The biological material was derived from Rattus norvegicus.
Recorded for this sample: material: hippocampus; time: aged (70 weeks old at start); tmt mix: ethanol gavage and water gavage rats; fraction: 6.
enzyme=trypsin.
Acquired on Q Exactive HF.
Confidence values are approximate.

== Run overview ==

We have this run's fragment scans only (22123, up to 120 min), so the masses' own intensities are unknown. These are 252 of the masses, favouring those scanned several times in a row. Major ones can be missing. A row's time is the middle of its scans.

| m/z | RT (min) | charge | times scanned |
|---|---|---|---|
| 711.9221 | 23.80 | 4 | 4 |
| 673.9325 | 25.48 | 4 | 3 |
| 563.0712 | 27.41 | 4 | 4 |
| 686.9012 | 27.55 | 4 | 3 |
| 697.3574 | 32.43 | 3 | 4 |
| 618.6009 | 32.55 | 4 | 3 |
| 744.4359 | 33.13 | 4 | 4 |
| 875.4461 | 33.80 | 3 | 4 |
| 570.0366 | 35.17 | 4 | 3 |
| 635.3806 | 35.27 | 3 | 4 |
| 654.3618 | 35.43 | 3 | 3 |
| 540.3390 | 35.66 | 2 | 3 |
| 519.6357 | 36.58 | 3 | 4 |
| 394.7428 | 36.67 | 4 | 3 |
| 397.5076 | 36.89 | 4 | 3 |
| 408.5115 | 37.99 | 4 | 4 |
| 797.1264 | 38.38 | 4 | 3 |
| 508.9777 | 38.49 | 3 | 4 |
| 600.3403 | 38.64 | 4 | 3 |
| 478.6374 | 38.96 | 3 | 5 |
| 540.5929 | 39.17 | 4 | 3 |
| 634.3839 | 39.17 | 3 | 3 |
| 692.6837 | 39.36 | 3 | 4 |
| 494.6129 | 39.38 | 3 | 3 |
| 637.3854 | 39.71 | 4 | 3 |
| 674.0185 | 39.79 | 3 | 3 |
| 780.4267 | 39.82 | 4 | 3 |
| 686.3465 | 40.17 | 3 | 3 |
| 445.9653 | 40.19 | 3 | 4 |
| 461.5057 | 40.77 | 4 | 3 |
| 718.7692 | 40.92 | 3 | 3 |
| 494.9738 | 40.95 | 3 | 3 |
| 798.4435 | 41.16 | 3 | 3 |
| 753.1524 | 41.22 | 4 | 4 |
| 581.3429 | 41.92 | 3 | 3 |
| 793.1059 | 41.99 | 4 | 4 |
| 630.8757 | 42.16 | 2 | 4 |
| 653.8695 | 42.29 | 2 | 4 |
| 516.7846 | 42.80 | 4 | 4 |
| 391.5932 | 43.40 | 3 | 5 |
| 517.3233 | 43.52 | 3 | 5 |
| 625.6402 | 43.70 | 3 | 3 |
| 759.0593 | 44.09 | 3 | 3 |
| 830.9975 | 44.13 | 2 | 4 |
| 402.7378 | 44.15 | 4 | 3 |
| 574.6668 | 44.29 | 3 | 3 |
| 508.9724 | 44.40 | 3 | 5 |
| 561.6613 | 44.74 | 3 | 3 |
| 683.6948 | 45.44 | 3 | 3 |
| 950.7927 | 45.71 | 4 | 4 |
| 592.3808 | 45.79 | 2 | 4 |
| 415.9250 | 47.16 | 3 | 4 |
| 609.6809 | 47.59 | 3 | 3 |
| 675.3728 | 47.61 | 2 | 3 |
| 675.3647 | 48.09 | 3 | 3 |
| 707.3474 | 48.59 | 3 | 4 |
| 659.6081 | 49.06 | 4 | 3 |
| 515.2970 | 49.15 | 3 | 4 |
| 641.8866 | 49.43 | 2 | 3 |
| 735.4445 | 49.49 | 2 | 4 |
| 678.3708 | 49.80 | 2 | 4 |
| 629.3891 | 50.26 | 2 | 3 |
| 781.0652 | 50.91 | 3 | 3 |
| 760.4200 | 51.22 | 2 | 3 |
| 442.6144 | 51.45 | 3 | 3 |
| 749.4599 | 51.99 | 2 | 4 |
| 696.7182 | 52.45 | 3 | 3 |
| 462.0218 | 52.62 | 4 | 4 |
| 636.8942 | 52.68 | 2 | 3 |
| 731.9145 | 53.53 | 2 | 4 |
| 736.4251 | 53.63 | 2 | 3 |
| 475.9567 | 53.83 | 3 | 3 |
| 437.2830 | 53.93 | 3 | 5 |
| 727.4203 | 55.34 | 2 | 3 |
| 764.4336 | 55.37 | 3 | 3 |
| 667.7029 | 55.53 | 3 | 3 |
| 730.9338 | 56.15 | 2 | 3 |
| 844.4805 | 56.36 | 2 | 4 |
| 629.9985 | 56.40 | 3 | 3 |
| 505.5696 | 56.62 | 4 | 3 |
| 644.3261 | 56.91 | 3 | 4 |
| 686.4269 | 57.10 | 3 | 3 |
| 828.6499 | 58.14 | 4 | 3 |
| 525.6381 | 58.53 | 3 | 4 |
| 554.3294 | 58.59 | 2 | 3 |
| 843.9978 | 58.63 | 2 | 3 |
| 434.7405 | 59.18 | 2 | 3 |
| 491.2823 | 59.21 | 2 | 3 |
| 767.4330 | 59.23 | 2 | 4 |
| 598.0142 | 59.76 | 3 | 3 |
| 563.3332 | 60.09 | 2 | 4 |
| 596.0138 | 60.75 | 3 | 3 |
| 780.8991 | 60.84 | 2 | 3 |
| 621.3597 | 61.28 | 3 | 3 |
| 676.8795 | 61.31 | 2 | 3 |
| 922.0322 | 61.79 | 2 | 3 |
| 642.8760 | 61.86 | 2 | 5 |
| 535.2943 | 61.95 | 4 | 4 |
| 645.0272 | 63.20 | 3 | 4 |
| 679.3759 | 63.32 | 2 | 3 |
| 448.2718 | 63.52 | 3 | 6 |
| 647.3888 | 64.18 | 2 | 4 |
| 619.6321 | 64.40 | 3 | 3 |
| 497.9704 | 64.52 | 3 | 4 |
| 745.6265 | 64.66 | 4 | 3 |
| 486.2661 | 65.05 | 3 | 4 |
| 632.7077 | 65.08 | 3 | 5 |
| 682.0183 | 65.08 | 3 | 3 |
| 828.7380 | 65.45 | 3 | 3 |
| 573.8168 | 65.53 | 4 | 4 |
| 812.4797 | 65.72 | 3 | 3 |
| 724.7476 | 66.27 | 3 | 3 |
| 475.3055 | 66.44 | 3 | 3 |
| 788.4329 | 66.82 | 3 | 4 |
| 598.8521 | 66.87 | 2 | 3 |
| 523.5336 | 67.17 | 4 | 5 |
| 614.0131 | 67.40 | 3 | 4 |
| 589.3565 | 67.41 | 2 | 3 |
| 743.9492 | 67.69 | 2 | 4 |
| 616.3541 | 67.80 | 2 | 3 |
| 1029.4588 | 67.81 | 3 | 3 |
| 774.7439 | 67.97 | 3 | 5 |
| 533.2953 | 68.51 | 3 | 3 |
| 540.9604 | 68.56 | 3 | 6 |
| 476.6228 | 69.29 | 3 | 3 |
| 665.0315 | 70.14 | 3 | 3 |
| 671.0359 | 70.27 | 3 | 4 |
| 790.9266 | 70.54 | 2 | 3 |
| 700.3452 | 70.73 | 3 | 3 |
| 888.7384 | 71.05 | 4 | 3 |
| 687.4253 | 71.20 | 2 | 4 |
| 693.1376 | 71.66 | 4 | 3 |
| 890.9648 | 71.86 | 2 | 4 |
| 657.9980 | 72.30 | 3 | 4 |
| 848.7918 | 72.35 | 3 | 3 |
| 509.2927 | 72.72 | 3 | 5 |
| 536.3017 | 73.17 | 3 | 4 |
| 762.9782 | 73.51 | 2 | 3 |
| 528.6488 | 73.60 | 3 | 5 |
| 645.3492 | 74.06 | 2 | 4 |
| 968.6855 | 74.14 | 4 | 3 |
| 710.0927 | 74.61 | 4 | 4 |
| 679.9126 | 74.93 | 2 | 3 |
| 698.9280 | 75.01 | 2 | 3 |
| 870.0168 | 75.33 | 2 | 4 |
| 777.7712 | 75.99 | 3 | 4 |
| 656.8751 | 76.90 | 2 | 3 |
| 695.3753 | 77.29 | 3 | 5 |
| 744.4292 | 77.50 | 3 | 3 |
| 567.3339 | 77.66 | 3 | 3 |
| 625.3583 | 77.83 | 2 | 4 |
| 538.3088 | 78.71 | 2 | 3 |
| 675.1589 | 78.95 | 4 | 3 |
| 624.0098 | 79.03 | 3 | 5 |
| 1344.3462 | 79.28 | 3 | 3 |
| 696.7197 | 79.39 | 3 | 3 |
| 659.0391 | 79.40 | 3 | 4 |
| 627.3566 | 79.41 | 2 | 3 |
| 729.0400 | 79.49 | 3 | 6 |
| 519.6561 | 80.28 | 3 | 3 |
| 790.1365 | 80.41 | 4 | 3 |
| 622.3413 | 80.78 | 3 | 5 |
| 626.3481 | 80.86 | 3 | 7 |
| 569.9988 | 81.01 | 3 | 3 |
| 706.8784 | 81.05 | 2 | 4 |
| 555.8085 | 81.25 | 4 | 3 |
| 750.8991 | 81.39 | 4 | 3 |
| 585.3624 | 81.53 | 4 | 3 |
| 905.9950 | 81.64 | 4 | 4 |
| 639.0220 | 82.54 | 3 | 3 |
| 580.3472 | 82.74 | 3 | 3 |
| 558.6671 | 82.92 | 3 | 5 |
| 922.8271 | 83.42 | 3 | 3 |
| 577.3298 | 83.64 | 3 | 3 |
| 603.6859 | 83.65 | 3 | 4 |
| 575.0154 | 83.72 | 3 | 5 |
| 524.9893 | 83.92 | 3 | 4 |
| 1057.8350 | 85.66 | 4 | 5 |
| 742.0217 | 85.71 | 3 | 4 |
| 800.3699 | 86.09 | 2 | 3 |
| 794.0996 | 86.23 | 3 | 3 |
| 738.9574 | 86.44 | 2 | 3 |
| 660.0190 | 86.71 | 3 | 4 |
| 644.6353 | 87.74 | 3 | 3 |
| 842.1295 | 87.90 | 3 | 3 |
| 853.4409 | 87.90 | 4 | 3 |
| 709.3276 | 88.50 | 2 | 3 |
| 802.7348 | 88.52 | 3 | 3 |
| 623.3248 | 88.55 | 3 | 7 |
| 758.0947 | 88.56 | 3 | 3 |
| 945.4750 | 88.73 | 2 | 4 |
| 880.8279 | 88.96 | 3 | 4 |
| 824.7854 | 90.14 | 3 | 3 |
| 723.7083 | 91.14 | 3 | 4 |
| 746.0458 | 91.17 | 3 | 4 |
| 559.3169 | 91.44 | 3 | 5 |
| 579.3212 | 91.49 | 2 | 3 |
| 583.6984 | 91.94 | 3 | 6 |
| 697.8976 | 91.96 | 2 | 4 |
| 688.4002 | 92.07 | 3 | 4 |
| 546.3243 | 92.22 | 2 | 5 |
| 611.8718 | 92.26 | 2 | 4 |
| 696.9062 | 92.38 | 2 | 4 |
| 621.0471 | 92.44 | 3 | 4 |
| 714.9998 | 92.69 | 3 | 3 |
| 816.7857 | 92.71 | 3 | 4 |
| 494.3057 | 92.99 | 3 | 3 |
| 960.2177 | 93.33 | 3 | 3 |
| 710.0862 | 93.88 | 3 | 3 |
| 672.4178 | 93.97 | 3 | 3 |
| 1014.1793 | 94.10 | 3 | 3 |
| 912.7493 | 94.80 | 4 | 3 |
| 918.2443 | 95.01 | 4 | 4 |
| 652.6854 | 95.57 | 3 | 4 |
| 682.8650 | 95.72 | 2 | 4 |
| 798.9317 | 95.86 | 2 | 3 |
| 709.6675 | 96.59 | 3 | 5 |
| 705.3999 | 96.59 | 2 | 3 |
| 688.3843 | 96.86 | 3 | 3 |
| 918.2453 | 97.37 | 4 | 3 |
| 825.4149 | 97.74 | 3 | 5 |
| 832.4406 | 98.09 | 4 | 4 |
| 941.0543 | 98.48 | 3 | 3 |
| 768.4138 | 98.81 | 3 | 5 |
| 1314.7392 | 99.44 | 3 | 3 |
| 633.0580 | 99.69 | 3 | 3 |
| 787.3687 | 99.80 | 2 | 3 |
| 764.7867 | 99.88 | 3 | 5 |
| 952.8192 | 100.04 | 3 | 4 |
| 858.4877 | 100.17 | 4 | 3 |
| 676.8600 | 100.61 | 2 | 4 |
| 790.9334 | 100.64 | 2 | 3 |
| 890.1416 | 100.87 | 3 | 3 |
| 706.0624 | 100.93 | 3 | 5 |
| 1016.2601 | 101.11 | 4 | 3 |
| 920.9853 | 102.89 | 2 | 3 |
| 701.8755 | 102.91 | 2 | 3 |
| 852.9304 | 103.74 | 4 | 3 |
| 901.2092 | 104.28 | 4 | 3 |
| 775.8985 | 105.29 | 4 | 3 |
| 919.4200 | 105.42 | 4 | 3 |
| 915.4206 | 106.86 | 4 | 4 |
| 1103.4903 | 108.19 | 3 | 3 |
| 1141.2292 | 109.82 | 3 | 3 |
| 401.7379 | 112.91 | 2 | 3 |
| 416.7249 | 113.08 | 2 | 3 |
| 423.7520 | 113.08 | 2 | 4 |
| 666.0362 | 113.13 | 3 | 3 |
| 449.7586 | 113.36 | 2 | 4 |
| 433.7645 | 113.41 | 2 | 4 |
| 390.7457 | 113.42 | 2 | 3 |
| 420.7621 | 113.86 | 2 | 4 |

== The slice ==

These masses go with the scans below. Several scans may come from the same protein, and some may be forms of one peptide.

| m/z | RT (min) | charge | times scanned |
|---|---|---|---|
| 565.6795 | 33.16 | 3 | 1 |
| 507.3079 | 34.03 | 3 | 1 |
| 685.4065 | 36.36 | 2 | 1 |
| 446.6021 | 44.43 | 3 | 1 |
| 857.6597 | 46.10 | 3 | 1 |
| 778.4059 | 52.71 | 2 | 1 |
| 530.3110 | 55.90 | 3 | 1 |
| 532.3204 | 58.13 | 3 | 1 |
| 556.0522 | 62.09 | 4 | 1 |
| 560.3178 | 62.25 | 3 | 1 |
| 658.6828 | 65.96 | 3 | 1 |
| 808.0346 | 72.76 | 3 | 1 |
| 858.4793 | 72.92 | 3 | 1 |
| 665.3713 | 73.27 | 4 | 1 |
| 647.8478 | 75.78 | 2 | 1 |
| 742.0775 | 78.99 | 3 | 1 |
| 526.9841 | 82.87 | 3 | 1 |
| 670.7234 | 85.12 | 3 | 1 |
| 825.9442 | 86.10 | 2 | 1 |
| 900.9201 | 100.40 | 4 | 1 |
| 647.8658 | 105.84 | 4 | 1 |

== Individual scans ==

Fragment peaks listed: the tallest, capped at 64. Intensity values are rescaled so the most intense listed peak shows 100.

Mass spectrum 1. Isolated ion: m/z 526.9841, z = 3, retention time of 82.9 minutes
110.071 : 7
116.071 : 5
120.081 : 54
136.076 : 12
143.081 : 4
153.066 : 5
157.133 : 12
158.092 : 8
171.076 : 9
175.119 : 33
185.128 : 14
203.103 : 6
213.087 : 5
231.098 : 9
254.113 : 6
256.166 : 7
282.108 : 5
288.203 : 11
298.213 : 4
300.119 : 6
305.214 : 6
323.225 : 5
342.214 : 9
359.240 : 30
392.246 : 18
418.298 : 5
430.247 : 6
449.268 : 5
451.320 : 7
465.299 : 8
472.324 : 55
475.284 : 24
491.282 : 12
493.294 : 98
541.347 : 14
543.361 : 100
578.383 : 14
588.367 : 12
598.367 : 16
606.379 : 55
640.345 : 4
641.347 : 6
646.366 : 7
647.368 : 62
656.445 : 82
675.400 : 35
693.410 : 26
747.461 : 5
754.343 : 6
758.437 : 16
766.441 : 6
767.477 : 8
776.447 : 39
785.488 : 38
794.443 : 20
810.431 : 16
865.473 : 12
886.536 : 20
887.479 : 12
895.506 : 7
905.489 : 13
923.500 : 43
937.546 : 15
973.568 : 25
Interpretation: (tmtpro)-STISTELALALR, 0.99
Source protein: Cytosolic Fe-S cluster assembly factor NUBP2 (Nubp2, Q68FS1)
Assigned peaks: int LA-28 157.133 | y1-17 158.092 | y1 175.119 | int LA 185.128 | int TE-28 203.103 | int TE-18 213.087 | int TE 231.098 | int ALA 256.166 | y2 288.203 | int LAL 298.213 | whole tag 305.214 | y3-17 342.214 | y3 359.240 | b1 392.246 | a2 465.299 | y4 472.324 | b2-18 475.284 | b2 493.294 | y5 543.361 | a3 578.383 | b3-18 588.367 | b3 606.379 | y6 656.445 | b4-18 675.400 | b4 693.410 | y7-18 767.477 | b5-18 776.447 | y7 785.488 | y8 886.536 | a6 895.506 | b6-18 905.489 | b6 923.500 | y9 973.568

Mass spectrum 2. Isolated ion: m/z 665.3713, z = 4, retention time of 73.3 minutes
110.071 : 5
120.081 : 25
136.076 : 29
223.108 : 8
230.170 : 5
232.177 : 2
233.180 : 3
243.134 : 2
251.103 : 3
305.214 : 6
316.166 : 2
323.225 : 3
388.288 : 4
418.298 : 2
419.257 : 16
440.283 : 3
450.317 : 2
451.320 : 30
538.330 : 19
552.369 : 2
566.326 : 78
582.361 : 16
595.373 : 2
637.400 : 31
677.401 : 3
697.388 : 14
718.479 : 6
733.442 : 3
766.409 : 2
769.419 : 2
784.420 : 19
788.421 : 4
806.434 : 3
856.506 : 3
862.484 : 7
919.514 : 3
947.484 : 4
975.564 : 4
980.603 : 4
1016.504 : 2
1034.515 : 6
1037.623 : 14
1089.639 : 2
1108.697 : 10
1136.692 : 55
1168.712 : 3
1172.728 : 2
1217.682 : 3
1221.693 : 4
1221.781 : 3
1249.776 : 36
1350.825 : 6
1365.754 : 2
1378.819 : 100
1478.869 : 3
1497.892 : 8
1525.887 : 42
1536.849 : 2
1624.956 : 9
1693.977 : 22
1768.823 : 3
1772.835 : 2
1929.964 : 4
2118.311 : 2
Interpretation: (tmtpro)-K(tmtpro)NEGVIEFVSYSDMK(tmtpro), 0.98
Source protein: Serine and arginine rich splicing factor 4 (Srsf4, G3V798)
Assigned peaks: imm(F) 120.081 | imm(Y) 136.076 | int SY-28 223.108 | int IE 243.134 | int SY 251.103 | whole tag 305.214 | y1 451.320 | y2 582.361 | y3 697.388 | y4-18 766.409 | y4 784.420 | y5 947.484 | b3 980.603 | y6-18 1016.504 | y6 1034.515 | b4 1037.623 | a5 1108.697 | b5 1136.692 | a6 1221.781 | b6 1249.776 | a7 1350.825 | b7 1378.819 | a8 1497.892 | b8 1525.887 | b9 1624.956 | b10-18 1693.977

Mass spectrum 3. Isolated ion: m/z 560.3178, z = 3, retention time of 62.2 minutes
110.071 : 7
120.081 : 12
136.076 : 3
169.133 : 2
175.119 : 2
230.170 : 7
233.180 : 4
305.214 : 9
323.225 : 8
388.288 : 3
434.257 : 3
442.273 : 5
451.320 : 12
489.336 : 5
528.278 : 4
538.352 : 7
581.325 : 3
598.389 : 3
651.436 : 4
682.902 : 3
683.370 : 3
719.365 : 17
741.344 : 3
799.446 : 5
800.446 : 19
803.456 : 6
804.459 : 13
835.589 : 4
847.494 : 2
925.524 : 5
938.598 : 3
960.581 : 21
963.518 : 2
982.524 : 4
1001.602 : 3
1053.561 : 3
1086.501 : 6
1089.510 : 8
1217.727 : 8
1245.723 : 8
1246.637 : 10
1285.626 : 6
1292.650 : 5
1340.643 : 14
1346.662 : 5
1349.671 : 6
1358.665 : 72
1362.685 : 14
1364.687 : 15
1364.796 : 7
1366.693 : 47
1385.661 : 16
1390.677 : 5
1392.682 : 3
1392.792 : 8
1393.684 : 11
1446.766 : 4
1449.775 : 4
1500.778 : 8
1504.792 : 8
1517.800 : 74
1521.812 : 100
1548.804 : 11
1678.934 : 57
Interpretation: no peptide assigned

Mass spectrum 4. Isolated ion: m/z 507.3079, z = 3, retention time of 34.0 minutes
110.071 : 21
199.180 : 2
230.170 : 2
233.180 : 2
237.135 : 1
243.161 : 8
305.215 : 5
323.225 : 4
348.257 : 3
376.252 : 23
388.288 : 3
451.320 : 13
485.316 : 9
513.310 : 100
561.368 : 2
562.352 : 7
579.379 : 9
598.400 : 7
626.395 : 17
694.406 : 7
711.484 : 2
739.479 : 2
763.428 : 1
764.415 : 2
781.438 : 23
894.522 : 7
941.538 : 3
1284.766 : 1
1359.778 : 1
Interpretation: (tmtpro)-AHIISDQK(tmtpro), 0.99
Source protein: Cullin-4B (Cul4b, A6JMK5)
Assigned peaks: imm(H) 110.071 | whole tag 305.215 | a1 348.257 | b1 376.252 | y1 451.320 | a2 485.316 | b2 513.310 | y2-18 561.368 | y2-17 562.352 | y2 579.379 | a3 598.400 | b3 626.395 | y3 694.406 | a4 711.484 | b4 739.479 | y4-18 763.428 | y4-17 764.415 | y4 781.438 | y5 894.522 | b6 941.538

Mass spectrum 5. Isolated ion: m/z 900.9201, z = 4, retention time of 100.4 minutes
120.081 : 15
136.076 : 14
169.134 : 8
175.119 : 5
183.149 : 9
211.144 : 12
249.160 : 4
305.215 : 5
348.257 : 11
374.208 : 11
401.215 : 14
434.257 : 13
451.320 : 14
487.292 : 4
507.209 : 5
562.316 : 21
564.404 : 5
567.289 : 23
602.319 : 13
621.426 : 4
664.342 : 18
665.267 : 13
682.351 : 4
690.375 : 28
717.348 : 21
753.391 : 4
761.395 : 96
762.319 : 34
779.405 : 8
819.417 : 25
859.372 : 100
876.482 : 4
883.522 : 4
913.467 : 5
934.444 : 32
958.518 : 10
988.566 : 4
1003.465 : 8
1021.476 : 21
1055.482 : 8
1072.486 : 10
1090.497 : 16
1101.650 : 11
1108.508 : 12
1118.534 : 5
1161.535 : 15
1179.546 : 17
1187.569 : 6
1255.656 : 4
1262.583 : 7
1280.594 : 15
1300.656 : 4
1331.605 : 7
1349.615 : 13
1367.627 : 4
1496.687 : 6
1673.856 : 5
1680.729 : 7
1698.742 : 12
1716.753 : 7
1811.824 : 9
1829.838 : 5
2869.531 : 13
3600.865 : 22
Interpretation: (tmtpro)-EQQEDSSATSFSDLPLYLDDPVPPPS(ph)PER, 0.99
Source protein: IQ motif and Sec7 domain ArfGEF 2 (Iqsec2, A0A8I6GKX8)
Assigned peaks: imm(F) 120.081 | imm(Y) 136.076 | y1 175.119 | int LP-28 183.149 | int LP 211.144 | whole tag 305.215 | int PLY 374.208 | y3 401.215 | b1 434.257 | int LPLY 487.292 | int YLDD 507.209 | b2 562.316 | y5-98 567.289 | int PLYLD 602.319 | y6-98 664.342 | y5 665.267 | b3 690.375 | int PLYLDD 717.348 | y7-98 761.395 | y6 762.319 | b4 819.417 | y7 859.372 | b5 934.444 | b6-18 1003.465 | b6 1021.476 | b7-18 1090.497 | b7 1108.508 | b8-18 1161.535 | b8 1179.546 | y11-98 1187.569 | b9-18 1262.583 | b9 1280.594 | y12-98 1300.656 | b10-18 1349.615 | b10 1367.627 | b11-18 1496.687 | y15-98 1673.856 | b13-18 1698.742 | b13 1716.753 | b14-18 1811.824 | b14 1829.838

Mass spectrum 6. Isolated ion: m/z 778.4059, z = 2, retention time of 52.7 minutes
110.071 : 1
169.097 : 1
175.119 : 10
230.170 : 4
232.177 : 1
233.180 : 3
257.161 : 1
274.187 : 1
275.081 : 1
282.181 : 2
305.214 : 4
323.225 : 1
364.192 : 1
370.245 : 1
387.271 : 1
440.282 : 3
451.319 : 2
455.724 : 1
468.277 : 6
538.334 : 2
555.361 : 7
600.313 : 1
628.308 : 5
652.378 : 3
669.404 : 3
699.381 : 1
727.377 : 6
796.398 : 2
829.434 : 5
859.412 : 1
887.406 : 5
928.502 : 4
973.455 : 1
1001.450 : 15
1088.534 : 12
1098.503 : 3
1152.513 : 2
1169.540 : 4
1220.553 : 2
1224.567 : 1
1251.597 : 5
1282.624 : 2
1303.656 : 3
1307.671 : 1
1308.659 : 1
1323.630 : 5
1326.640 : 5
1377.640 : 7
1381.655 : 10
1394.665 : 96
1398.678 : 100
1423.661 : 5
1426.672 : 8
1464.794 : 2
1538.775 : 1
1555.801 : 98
Interpretation: (tmtpro)-YC(cam)VC(cam)NPALVR, 0.99
Source protein: IQ motif and Sec7 domain ArfGEF 2 (Iqsec2, A0A8I6GKX8)
Assigned peaks: y1 175.119 | y2-17 257.161 | y2 274.187 | int PAL 282.181 | whole tag 305.214 | y3-17 370.245 | y3 387.271 | a1 440.282 | b1 468.277 | y5-17 538.334 | y5 555.361 | a2 600.313 | b2 628.308 | y6-17 652.378 | y6 669.404 | a3 699.381 | b3 727.377 | y7 829.434 | a4 859.412 | b4 887.406 | y8 928.502 | a5 973.455 | b5 1001.450 | y9 1088.534 | b6 1098.503 | b7-17 1152.513 | b7 1169.540 | b8 1282.624 | prec 1555.801

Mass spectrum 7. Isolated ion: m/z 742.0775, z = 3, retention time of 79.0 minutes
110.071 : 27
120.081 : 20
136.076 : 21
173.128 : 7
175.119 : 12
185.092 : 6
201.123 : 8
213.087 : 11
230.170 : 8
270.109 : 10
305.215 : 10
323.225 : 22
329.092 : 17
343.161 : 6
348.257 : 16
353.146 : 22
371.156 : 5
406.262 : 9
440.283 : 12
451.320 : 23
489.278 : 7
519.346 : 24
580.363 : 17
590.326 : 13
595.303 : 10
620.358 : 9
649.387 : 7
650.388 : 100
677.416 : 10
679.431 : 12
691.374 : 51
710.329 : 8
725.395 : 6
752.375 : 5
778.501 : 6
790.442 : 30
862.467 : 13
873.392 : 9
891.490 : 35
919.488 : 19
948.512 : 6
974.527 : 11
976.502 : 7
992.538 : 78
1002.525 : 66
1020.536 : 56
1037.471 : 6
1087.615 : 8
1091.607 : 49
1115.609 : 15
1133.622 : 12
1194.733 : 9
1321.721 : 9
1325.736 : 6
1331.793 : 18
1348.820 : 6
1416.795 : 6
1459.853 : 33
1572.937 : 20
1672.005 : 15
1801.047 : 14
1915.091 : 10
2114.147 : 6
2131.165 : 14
Interpretation: (tmtpro)-TIMPDGTIVTTVTTVQSR, 0.99
Source protein: C2CD2-like (C2cd2l, F7EUW3)
Assigned peaks: int VT-28 173.128 | y1 175.119 | int PD-28 185.092 | int VT 201.123 | int PD 213.087 | int PDG 270.109 | whole tag 305.215 | int PDGT 371.156 | b1 406.262 | y4 489.278 | b2 519.346 | y5 590.326 | b3 650.388 | y6 691.374 | y7 790.442 | b5 862.467 | y8 891.490 | b6 919.488 | y9-18 974.527 | y9 992.538 | b7-18 1002.525 | b7 1020.536 | y10 1091.607 | b8-18 1115.609 | b8 1133.622

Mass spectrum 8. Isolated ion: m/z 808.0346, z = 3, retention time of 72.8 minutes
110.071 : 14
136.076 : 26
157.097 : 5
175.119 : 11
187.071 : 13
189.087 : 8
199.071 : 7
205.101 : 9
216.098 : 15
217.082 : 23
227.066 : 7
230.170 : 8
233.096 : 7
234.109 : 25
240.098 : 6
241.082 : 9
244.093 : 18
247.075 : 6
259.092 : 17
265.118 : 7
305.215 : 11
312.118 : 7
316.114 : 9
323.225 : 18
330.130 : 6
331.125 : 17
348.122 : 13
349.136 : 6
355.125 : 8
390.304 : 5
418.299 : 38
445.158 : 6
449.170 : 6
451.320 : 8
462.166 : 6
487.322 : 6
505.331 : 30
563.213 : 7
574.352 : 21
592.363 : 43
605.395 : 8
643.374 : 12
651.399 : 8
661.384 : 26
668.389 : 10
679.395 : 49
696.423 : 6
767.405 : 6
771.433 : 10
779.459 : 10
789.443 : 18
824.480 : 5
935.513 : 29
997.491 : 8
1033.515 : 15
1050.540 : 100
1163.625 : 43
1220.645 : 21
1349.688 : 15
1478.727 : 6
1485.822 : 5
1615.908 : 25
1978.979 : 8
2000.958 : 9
Interpretation: (tmtpro)-LSSSQQDLGEEEAYTMDTN, 0.99
Source protein: Ubiquitin carboxyl-terminal hydrolase 4 (Usp4, B2GUZ1)
Assigned peaks: imm(Y) 136.076 | int GE 187.071 | int TM-28 205.101 | y2-18 216.098 | y2-17 217.082 | int TM 233.096 | y2 234.109 | int EE-18 241.082 | int QD 244.093 | int MD 247.075 | int EE 259.092 | int YT 265.118 | whole tag 305.215 | int EEA-18 312.118 | int GEE 316.114 | int EEA 330.130 | y3-18 331.125 | int TMD 348.122 | y3 349.136 | a1 390.304 | b1 418.299 | int GEEE 445.158 | int TMDT 449.170 | y4-18 462.166 | b2-18 487.322 | b2 505.331 | y5-18 563.213 | b3-18 574.352 | b3 592.363 | a4 651.399 | b4-18 661.384 | b4 679.395 | b5-18 789.443 | b6 935.513 | b7-17 1033.515 | b7 1050.540 | b8 1163.625 | b9 1220.645 | b10 1349.688 | b11 1478.727

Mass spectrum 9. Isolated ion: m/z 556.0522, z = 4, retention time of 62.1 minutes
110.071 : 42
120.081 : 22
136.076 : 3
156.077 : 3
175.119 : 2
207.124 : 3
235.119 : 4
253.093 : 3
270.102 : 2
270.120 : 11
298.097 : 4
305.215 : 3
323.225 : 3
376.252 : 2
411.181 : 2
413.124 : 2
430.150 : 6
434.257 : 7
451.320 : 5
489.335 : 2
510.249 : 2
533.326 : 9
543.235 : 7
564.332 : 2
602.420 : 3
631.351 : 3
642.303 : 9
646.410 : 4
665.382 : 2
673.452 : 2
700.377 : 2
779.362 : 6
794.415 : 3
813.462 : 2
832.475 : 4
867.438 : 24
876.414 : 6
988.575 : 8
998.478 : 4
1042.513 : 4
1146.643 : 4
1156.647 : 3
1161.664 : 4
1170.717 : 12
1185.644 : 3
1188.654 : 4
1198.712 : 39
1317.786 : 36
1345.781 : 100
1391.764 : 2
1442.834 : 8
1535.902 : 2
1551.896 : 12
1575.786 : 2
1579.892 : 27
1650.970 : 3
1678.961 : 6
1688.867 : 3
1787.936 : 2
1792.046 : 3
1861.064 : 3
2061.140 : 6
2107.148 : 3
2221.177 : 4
Interpretation: (tmtpro)-EVLADRPLFPHVLC(cam)HN, 0.99
Source protein: Heterogeneous nuclear ribonucleoprotein U (Hnrnpu, Q6IMY8)
Assigned peaks: imm(H) 110.071 | imm(F) 120.081 | int PH-28 207.124 | int PH 235.119 | y2-17 253.093 | int C(cam)H-28 270.102 | y2 270.120 | int C(cam)H 298.097 | whole tag 305.215 | int LC(cam)H 411.181 | y3-17 413.124 | y3 430.150 | b1 434.257 | int HVLC(cam) 510.249 | b2 533.326 | y4 543.235 | y5 642.303 | b3 646.410 | y6 779.362 | b5 832.475 | y7 876.414 | b6 988.575 | a8 1170.717 | b8 1198.712 | a9 1317.786 | b9 1345.781 | b10 1442.834 | a11 1551.896 | y13 1575.786 | b11 1579.892 | a12 1650.970 | b12 1678.961 | y14 1688.867 | y15 1787.936 | b13 1792.046 | prec 2221.177

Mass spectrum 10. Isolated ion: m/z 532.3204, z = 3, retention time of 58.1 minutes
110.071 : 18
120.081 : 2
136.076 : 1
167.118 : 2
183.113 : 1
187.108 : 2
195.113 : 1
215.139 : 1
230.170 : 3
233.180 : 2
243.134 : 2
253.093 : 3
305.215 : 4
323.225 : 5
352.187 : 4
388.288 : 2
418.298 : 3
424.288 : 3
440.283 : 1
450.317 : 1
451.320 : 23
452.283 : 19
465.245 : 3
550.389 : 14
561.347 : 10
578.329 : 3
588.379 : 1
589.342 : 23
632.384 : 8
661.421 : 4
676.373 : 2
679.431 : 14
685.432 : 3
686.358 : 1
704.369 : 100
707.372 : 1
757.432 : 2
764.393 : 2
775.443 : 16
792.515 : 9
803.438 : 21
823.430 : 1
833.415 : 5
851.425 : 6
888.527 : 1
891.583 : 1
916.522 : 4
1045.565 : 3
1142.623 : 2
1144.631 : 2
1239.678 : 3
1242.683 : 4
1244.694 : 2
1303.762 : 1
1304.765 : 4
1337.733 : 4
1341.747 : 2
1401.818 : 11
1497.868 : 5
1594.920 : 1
Interpretation: (tmtpro)-FHDVLEVK(tmtpro), 0.99
Source protein: Inward rectifier potassium channel 16 (Kcnj16, P52191)
Assigned peaks: imm(H) 110.071 | imm(F) 120.081 | int LE-28 215.139 | int LE 243.134 | int HD 253.093 | whole tag 305.215 | a1 424.288 | y1 451.320 | b1 452.283 | int HDVL 465.245 | y2 550.389 | a2 561.347 | b2 589.342 | y3-18 661.421 | a3 676.373 | y3 679.431 | b3-18 686.358 | b3 704.369 | a4 775.443 | y4 792.515 | b4 803.438 | a5 888.527 | y5 891.583 | b5 916.522 | b6 1045.565 | b7 1144.631

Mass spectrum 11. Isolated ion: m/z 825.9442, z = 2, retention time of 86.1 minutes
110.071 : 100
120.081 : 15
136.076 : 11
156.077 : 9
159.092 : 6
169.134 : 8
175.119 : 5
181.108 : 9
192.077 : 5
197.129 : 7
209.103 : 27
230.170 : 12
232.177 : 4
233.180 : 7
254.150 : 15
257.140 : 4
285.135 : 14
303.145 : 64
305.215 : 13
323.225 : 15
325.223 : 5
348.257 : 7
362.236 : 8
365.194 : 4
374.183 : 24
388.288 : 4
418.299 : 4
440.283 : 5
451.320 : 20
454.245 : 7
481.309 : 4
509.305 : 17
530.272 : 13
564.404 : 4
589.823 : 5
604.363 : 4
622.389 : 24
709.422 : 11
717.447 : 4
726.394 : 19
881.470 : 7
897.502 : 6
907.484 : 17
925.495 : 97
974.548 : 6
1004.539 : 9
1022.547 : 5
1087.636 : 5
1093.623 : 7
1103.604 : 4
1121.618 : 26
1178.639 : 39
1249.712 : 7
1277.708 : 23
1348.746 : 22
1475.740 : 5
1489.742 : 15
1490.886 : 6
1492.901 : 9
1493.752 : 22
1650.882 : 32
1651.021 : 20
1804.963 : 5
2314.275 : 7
Interpretation: (tmtpro)-GFLSDTPVGVAHF, 0.99
Source protein: IQ motif and Sec7 domain ArfGEF 2 (Iqsec2, A0A8I6GKX8)
Assigned peaks: imm(H) 110.071 | imm(F) 120.081 | int PV-28 169.134 | int AH-28 181.108 | int PV 197.129 | int AH 209.103 | int PVG 254.150 | y2-18 285.135 | y2 303.145 | whole tag 305.215 | b1 362.236 | int GVAH 365.194 | y3 374.183 | a2 481.309 | b2 509.305 | y5 530.272 | b3 622.389 | b4 709.422 | y7 726.394 | a6 897.502 | b6-18 907.484 | b6 925.495 | b7-18 1004.539 | b7 1022.547 | a8 1093.623 | b8-18 1103.604 | b8 1121.618 | b9 1178.639 | a10 1249.712 | b10 1277.708 | b11 1348.746 | prec 1650.882

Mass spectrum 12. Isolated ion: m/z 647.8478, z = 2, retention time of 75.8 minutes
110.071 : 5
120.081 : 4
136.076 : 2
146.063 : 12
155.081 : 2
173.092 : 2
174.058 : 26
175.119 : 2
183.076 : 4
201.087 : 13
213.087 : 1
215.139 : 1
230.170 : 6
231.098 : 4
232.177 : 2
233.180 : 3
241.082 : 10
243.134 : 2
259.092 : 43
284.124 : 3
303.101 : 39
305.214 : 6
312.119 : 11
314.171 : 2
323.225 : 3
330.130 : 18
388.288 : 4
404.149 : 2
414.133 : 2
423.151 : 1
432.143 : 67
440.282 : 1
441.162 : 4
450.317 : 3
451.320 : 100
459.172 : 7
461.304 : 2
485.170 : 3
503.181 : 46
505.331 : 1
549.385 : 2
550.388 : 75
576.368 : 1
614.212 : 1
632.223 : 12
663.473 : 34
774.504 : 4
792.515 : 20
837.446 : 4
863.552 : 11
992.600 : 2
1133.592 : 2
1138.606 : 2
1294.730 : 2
Interpretation: (ac)-MEEAELVK(tmtpro), 0.99
Source protein: Palmdelphin (Palmd, Q4KM62)
Assigned peaks: a1 146.063 | int EA-28 173.092 | b1 174.058 | int EA-18 183.076 | int EA 201.087 | int EL-28 215.139 | int EE-28 231.098 | int EE-18 241.082 | int EL 243.134 | int EE 259.092 | b2 303.101 | whole tag 305.214 | int EEA-18 312.119 | int AEL 314.171 | int EEA 330.130 | a3 404.149 | b3-18 414.133 | b3 432.143 | y1 451.320 | int EEAE 459.172 | b4-18 485.170 | b4 503.181 | y2 550.388 | b5-18 614.212 | b5 632.223 | y3 663.473 | y4-18 774.504 | y4 792.515 | y5 863.552 | y6 992.600

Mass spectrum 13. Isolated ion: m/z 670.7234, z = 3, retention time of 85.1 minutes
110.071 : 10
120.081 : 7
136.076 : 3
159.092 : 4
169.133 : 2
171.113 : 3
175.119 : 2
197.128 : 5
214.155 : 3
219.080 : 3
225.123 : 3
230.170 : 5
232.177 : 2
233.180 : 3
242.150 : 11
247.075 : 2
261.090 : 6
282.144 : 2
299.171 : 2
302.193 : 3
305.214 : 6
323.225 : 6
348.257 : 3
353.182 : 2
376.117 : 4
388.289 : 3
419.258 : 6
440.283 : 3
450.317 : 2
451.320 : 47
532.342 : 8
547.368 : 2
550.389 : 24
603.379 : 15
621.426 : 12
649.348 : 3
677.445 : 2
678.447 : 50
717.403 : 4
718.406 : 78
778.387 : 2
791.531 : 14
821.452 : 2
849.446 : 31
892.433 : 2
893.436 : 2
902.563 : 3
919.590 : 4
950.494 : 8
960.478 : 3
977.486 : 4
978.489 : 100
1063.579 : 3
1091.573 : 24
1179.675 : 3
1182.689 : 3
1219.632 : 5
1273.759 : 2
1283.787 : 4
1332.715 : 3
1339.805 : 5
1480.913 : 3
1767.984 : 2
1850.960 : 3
Interpretation: (tmtpro)-NLADMEIQLGAVK(tmtpro), 0.99
Source protein: ATP-binding cassette sub-family C member 8 (Abcc8, Q09429)
Assigned peaks: int LG 171.113 | int IQ-28 214.155 | int DM-28 219.080 | int IQ 242.150 | int DM 247.075 | int ME 261.090 | int QLG 299.171 | whole tag 305.214 | int DME 376.117 | b1 419.258 | y1 451.320 | b2 532.342 | y2 550.389 | b3 603.379 | y3 621.426 | y4 678.447 | b4 718.406 | y5 791.531 | a5 821.452 | b5 849.446 | y6-17 902.563 | y6 919.590 | a6 950.494 | b6-18 960.478 | b6 978.489 | a7 1063.579 | b7 1091.573 | b8 1219.632 | b9 1332.715

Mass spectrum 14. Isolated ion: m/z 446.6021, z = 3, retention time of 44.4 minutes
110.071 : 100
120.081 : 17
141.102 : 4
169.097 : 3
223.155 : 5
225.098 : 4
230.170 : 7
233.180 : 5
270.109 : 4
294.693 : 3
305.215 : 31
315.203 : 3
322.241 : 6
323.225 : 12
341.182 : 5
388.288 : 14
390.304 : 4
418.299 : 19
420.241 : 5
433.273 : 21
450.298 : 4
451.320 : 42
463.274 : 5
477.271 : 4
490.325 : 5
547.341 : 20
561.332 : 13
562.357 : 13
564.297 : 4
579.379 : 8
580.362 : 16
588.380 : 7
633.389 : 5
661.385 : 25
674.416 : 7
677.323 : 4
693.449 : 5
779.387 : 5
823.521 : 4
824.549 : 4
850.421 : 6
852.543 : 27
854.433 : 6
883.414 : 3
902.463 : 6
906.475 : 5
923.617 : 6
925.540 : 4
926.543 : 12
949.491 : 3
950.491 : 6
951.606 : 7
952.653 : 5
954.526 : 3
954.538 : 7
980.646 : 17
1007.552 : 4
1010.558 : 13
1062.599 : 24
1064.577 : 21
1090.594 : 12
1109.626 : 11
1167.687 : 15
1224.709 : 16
Interpretation: (tmtpro)-DGLAPEK(tmtpro), 0.85
Source protein: RCG21720, isoform CRA_b (rCG_21720, A6J132)
Assigned peaks: whole tag 305.215 | b1 420.241 | y1 451.320 | a3 562.357 | y2 580.362 | a4 633.389 | b4 661.385

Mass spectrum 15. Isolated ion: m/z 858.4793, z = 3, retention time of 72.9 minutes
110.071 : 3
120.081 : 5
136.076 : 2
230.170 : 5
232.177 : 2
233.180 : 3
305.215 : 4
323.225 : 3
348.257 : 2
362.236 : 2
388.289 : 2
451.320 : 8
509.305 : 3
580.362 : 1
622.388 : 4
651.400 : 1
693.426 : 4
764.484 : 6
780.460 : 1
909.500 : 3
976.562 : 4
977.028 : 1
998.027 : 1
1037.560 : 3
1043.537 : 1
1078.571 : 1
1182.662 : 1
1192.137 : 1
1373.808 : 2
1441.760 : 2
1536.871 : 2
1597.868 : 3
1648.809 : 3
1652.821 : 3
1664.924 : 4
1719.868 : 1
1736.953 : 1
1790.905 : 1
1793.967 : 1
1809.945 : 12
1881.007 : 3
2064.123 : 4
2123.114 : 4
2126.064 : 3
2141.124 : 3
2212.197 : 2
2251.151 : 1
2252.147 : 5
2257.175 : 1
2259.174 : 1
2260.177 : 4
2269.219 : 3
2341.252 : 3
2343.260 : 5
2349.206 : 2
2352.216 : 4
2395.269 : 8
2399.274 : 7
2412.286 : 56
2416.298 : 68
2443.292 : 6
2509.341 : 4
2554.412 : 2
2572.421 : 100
Interpretation: (tmtpro)-GFLASEQYGALRPDLAEK(tmtpro), 0.99
Source protein: 5', 3'-nucleotidase, cytosolic (Nt5c, D3ZWR1)
Assigned peaks: imm(F) 120.081 | imm(Y) 136.076 | whole tag 305.215 | b1 362.236 | y1 451.320 | b2 509.305 | y2 580.362 | b3 622.388 | y3 651.400 | b4 693.426 | y4 764.484 | b5 780.460 | b6 909.500 | y6 976.562 | b7 1037.560 | y10 1373.808 | b11 1441.760 | y11 1536.871 | b12 1597.868 | y12 1664.924 | y13 1793.967 | b14 1809.945 | y14 1881.007 | b17 2123.114 | y17 2212.197

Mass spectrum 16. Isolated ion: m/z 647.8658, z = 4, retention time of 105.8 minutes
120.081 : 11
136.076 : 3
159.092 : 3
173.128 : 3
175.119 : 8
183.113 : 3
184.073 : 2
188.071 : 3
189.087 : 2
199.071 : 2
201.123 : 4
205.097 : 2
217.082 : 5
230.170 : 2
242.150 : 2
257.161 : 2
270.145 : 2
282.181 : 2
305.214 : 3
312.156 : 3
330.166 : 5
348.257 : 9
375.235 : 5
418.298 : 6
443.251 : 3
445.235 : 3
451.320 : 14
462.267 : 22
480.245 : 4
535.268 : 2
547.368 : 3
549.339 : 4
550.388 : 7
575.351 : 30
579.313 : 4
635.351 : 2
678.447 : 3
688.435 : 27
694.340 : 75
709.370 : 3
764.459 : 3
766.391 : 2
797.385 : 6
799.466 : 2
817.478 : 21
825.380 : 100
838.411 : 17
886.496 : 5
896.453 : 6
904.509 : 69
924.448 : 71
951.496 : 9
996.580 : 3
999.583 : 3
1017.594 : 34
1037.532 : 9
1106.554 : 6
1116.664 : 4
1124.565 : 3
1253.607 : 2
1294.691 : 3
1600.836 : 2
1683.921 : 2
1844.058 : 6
Interpretation: (tmtpro)-IMC(cam)EILSSLQIGNFQVK(tmtpro), 0.90
Source protein: Histidine--tRNA ligase, cytoplasmic (Hars1, Q4QQV4)
Assigned peaks: imm(F) 120.081 | whole tag 305.214 | b1 418.298 | y1 451.320 | b2 549.339 | y2 550.388 | y3 678.447 | b3 709.370 | b4 838.411 | b5 951.496 | y6 996.580

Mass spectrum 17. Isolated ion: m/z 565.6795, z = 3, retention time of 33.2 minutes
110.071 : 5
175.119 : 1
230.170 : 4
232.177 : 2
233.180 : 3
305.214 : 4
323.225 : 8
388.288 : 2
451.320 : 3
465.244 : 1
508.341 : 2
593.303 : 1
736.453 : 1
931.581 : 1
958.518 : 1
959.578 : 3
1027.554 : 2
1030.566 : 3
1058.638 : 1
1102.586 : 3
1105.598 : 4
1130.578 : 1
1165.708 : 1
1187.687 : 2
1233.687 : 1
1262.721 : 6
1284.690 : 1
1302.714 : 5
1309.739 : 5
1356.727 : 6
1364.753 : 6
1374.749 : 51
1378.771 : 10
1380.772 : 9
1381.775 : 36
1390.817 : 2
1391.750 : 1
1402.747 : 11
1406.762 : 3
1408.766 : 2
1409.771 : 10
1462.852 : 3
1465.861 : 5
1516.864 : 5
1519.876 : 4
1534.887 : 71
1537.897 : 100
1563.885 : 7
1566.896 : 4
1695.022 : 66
Interpretation: (tmtpro)-K(tmtpro)AEVEGK(tmtpro) with a sodium ion in place of a proton (+21.982 Da) (unlocalised), 0.40
Source protein: Heterogeneous nuclear ribonucleoprotein U (Hnrnpu, Q6IMY8), if the peptide is right
Assigned peaks: whole tag 305.214 | y1 451.320 | y2 508.341 | y4 736.453 | a3 931.581 | y6 958.518 | b3 959.578 | b4 1058.638 | b5 1187.687 | prec 1695.022

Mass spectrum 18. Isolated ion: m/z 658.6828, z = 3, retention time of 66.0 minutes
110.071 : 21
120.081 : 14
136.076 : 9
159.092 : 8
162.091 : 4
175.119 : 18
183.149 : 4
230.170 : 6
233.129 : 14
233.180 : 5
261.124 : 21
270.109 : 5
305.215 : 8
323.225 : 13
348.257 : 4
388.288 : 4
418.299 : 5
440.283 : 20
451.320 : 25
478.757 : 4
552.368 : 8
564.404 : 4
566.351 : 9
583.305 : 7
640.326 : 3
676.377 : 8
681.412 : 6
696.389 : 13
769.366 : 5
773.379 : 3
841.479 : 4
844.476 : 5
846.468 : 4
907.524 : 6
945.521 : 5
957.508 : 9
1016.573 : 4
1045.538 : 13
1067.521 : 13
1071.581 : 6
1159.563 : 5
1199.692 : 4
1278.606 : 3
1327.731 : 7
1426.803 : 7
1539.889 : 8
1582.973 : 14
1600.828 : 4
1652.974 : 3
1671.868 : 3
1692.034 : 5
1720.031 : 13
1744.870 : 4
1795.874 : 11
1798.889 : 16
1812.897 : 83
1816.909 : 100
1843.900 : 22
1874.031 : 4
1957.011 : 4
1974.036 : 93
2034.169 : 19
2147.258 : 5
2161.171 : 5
Interpretation: no peptide assigned

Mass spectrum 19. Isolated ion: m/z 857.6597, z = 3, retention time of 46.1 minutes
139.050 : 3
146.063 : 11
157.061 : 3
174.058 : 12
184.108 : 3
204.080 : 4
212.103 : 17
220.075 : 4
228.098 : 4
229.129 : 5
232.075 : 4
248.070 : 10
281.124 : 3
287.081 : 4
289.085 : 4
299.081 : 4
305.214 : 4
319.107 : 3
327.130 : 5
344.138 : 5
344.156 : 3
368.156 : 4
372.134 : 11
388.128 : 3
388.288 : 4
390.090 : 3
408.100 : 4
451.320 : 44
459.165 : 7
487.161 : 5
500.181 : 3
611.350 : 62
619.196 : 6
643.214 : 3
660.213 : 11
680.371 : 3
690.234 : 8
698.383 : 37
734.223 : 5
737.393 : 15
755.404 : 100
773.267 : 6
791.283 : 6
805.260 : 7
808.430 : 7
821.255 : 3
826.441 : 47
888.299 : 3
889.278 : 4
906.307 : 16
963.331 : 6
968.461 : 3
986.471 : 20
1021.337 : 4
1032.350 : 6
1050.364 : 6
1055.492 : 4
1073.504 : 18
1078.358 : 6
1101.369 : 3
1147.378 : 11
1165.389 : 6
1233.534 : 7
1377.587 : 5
Interpretation: (ac)-MDPNC(cam)SC(cam)ATDGSC(cam)SC(cam)AGSC(cam)K(tmtpro), 0.99
Source protein: Metallothionein-2 (Mt2, P04355)
Assigned peaks: a1 146.063 | b1 174.058 | int PN-28 184.108 | int C(cam)A-28 204.080 | int PN 212.103 | int C(cam)S-28 220.075 | int C(cam)A 232.075 | int C(cam)S 248.070 | b2 289.085 | whole tag 305.214 | int SC(cam)A 319.107 | int DPN 327.130 | int PNC(cam) 372.134 | int C(cam)SC(cam)-18 390.090 | int C(cam)SC(cam) 408.100 | y1 451.320 | int PNC(cam)S 459.165 | int DPNC(cam) 487.161 | b4 500.181 | y2 611.350 | int PNC(cam)SC(cam) 619.196 | b5 660.213 | y3-18 680.371 | int PNC(cam)SC(cam)A 690.234 | y3 698.383 | y4-18 737.393 | y4 755.404 | y5-18 808.430 | y5 826.441 | y6-18 968.461 | y6 986.471 | y7-18 1055.492 | y7 1073.504 | y8 1233.534 | y10 1377.587

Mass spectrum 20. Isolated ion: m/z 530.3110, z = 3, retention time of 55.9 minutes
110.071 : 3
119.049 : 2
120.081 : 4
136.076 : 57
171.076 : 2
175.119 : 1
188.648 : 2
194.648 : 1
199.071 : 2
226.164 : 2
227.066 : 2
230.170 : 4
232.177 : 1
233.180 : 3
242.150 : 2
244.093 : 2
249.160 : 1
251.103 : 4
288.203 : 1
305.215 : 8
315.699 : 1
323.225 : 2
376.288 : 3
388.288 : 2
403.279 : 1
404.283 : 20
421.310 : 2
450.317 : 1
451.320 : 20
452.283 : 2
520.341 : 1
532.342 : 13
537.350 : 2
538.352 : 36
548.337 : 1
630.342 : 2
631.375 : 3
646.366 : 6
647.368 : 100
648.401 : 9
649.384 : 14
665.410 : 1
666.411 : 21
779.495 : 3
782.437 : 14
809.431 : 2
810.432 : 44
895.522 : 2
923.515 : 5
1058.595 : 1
Interpretation: (tmtpro)-VQDYIQSK(tmtpro), 0.99
Source protein: 6-phosphofructo-2-kinase/fructose-2,6-bisphosphatase 2 (Pfkfb2, Q9JJH5)
Assigned peaks: imm(Y) 136.076 | y1^2 226.164 | int IQ 242.150 | int QD 244.093 | whole tag 305.215 | a1 376.288 | b1 404.283 | y1 451.320 | y2-18 520.341 | b2 532.342 | y2 538.352 | b3-17 630.342 | b3 647.368 | y3-18 648.401 | y3-17 649.384 | y3 666.411 | y4 779.495 | a4 782.437 | b4 810.432 | a5 895.522 | b5 923.515

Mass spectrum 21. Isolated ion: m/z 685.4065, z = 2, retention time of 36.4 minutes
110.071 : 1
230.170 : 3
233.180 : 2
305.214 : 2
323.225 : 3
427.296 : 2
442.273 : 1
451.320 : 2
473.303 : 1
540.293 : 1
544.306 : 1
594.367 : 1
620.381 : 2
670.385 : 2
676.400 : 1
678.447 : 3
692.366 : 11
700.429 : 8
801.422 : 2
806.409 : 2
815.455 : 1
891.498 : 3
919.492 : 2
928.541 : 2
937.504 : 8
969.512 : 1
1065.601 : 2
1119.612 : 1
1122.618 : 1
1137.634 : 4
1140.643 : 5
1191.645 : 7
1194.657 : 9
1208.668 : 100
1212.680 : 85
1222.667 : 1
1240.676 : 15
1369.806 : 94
Interpretation: (tmtpro)-HVTGGYK(tmtpro), 0.15 or (tmtpro)-HVGDALK(tmtpro), carrying a sodium ion in place of a proton (+21.982 Da) at an undetermined site, 0.15 or (tmtpro)-HVYTGGK(tmtpro), 0.05
Assigned peaks (first sequence): imm(H) 110.071 | whole tag 305.214 | b1 442.273 | y1 451.320 | prec-18^2 676.400 | a6 891.498 | b6 919.492 | y6 928.541 | prec 1369.806

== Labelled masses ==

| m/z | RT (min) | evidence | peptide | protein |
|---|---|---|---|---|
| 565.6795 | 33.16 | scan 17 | (tmtpro)-K(tmtpro)AEVEGK(tmtpro), carrying a sodium ion in place of a proton (+21.982 Da) at an undetermined site (only a guess) | Hnrnpu, if the peptide is right |
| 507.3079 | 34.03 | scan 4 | (tmtpro)-AHIISDQK(tmtpro) | Cul4b |
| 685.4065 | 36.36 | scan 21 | (tmtpro)-HVTGGYK(tmtpro) (only a guess) | - |
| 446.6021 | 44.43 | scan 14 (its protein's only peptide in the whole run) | (tmtpro)-DGLAPEK(tmtpro) | RCG21720, isoform CRA_b (A6J132) (rests on one peptide) |
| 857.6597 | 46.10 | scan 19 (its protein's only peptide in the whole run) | (ac)-MDPNC(cam)SC(cam)ATDGSC(cam)SC(cam)AGSC(cam)K(tmtpro) | Mt2 (rests on one peptide) |
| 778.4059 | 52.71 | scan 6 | (tmtpro)-YC(cam)VC(cam)NPALVR | Iqsec2 |
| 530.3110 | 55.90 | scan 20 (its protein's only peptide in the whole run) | (tmtpro)-VQDYIQSK(tmtpro) | Pfkfb2 (rests on one peptide) |
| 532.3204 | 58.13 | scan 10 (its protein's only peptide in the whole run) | (tmtpro)-FHDVLEVK(tmtpro) | Kcnj16 (rests on one peptide) |
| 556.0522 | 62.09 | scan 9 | (tmtpro)-EVLADRPLFPHVLC(cam)HN | Hnrnpu |
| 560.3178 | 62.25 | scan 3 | unknown | - |
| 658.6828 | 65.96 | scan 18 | unknown | - |
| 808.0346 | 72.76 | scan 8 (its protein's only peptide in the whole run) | (tmtpro)-LSSSQQDLGEEEAYTMDTN | Usp4 (rests on one peptide) |
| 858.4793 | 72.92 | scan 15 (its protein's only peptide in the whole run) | (tmtpro)-GFLASEQYGALRPDLAEK(tmtpro) | Nt5c (rests on one peptide) |
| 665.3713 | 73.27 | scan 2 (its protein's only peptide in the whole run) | (tmtpro)-K(tmtpro)NEGVIEFVSYSDMK(tmtpro) | Srsf4 (rests on one peptide) |
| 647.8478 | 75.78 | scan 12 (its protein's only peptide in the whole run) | (ac)-MEEAELVK(tmtpro) | Palmd (rests on one peptide) |
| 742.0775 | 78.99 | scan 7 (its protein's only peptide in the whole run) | (tmtpro)-TIMPDGTIVTTVTTVQSR | C2cd2l (rests on one peptide) |
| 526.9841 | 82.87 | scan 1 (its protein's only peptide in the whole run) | (tmtpro)-STISTELALALR | Nubp2 (rests on one peptide) |
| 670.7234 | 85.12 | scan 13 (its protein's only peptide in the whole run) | (tmtpro)-NLADMEIQLGAVK(tmtpro) | Abcc8 (rests on one peptide) |
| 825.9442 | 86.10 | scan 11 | (tmtpro)-GFLSDTPVGVAHF | Iqsec2 |
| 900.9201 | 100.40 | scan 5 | (tmtpro)-EQQEDSSATSFSDLPLYLDDPVPPPS(ph)PER | Iqsec2 |
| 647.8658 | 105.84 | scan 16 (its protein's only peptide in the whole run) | (tmtpro)-IMC(cam)EILSSLQIGNFQVK(tmtpro) | Hars1 (rests on one peptide) |

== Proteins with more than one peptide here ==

- Scans 5, 6 and 11: 3 peptides of IQ motif and Sec7 domain ArfGEF 2 (Iqsec2, A0A8I6GKX8). These scans cover residues 503-531, 779-791 and 864-873 of its 1488 residues.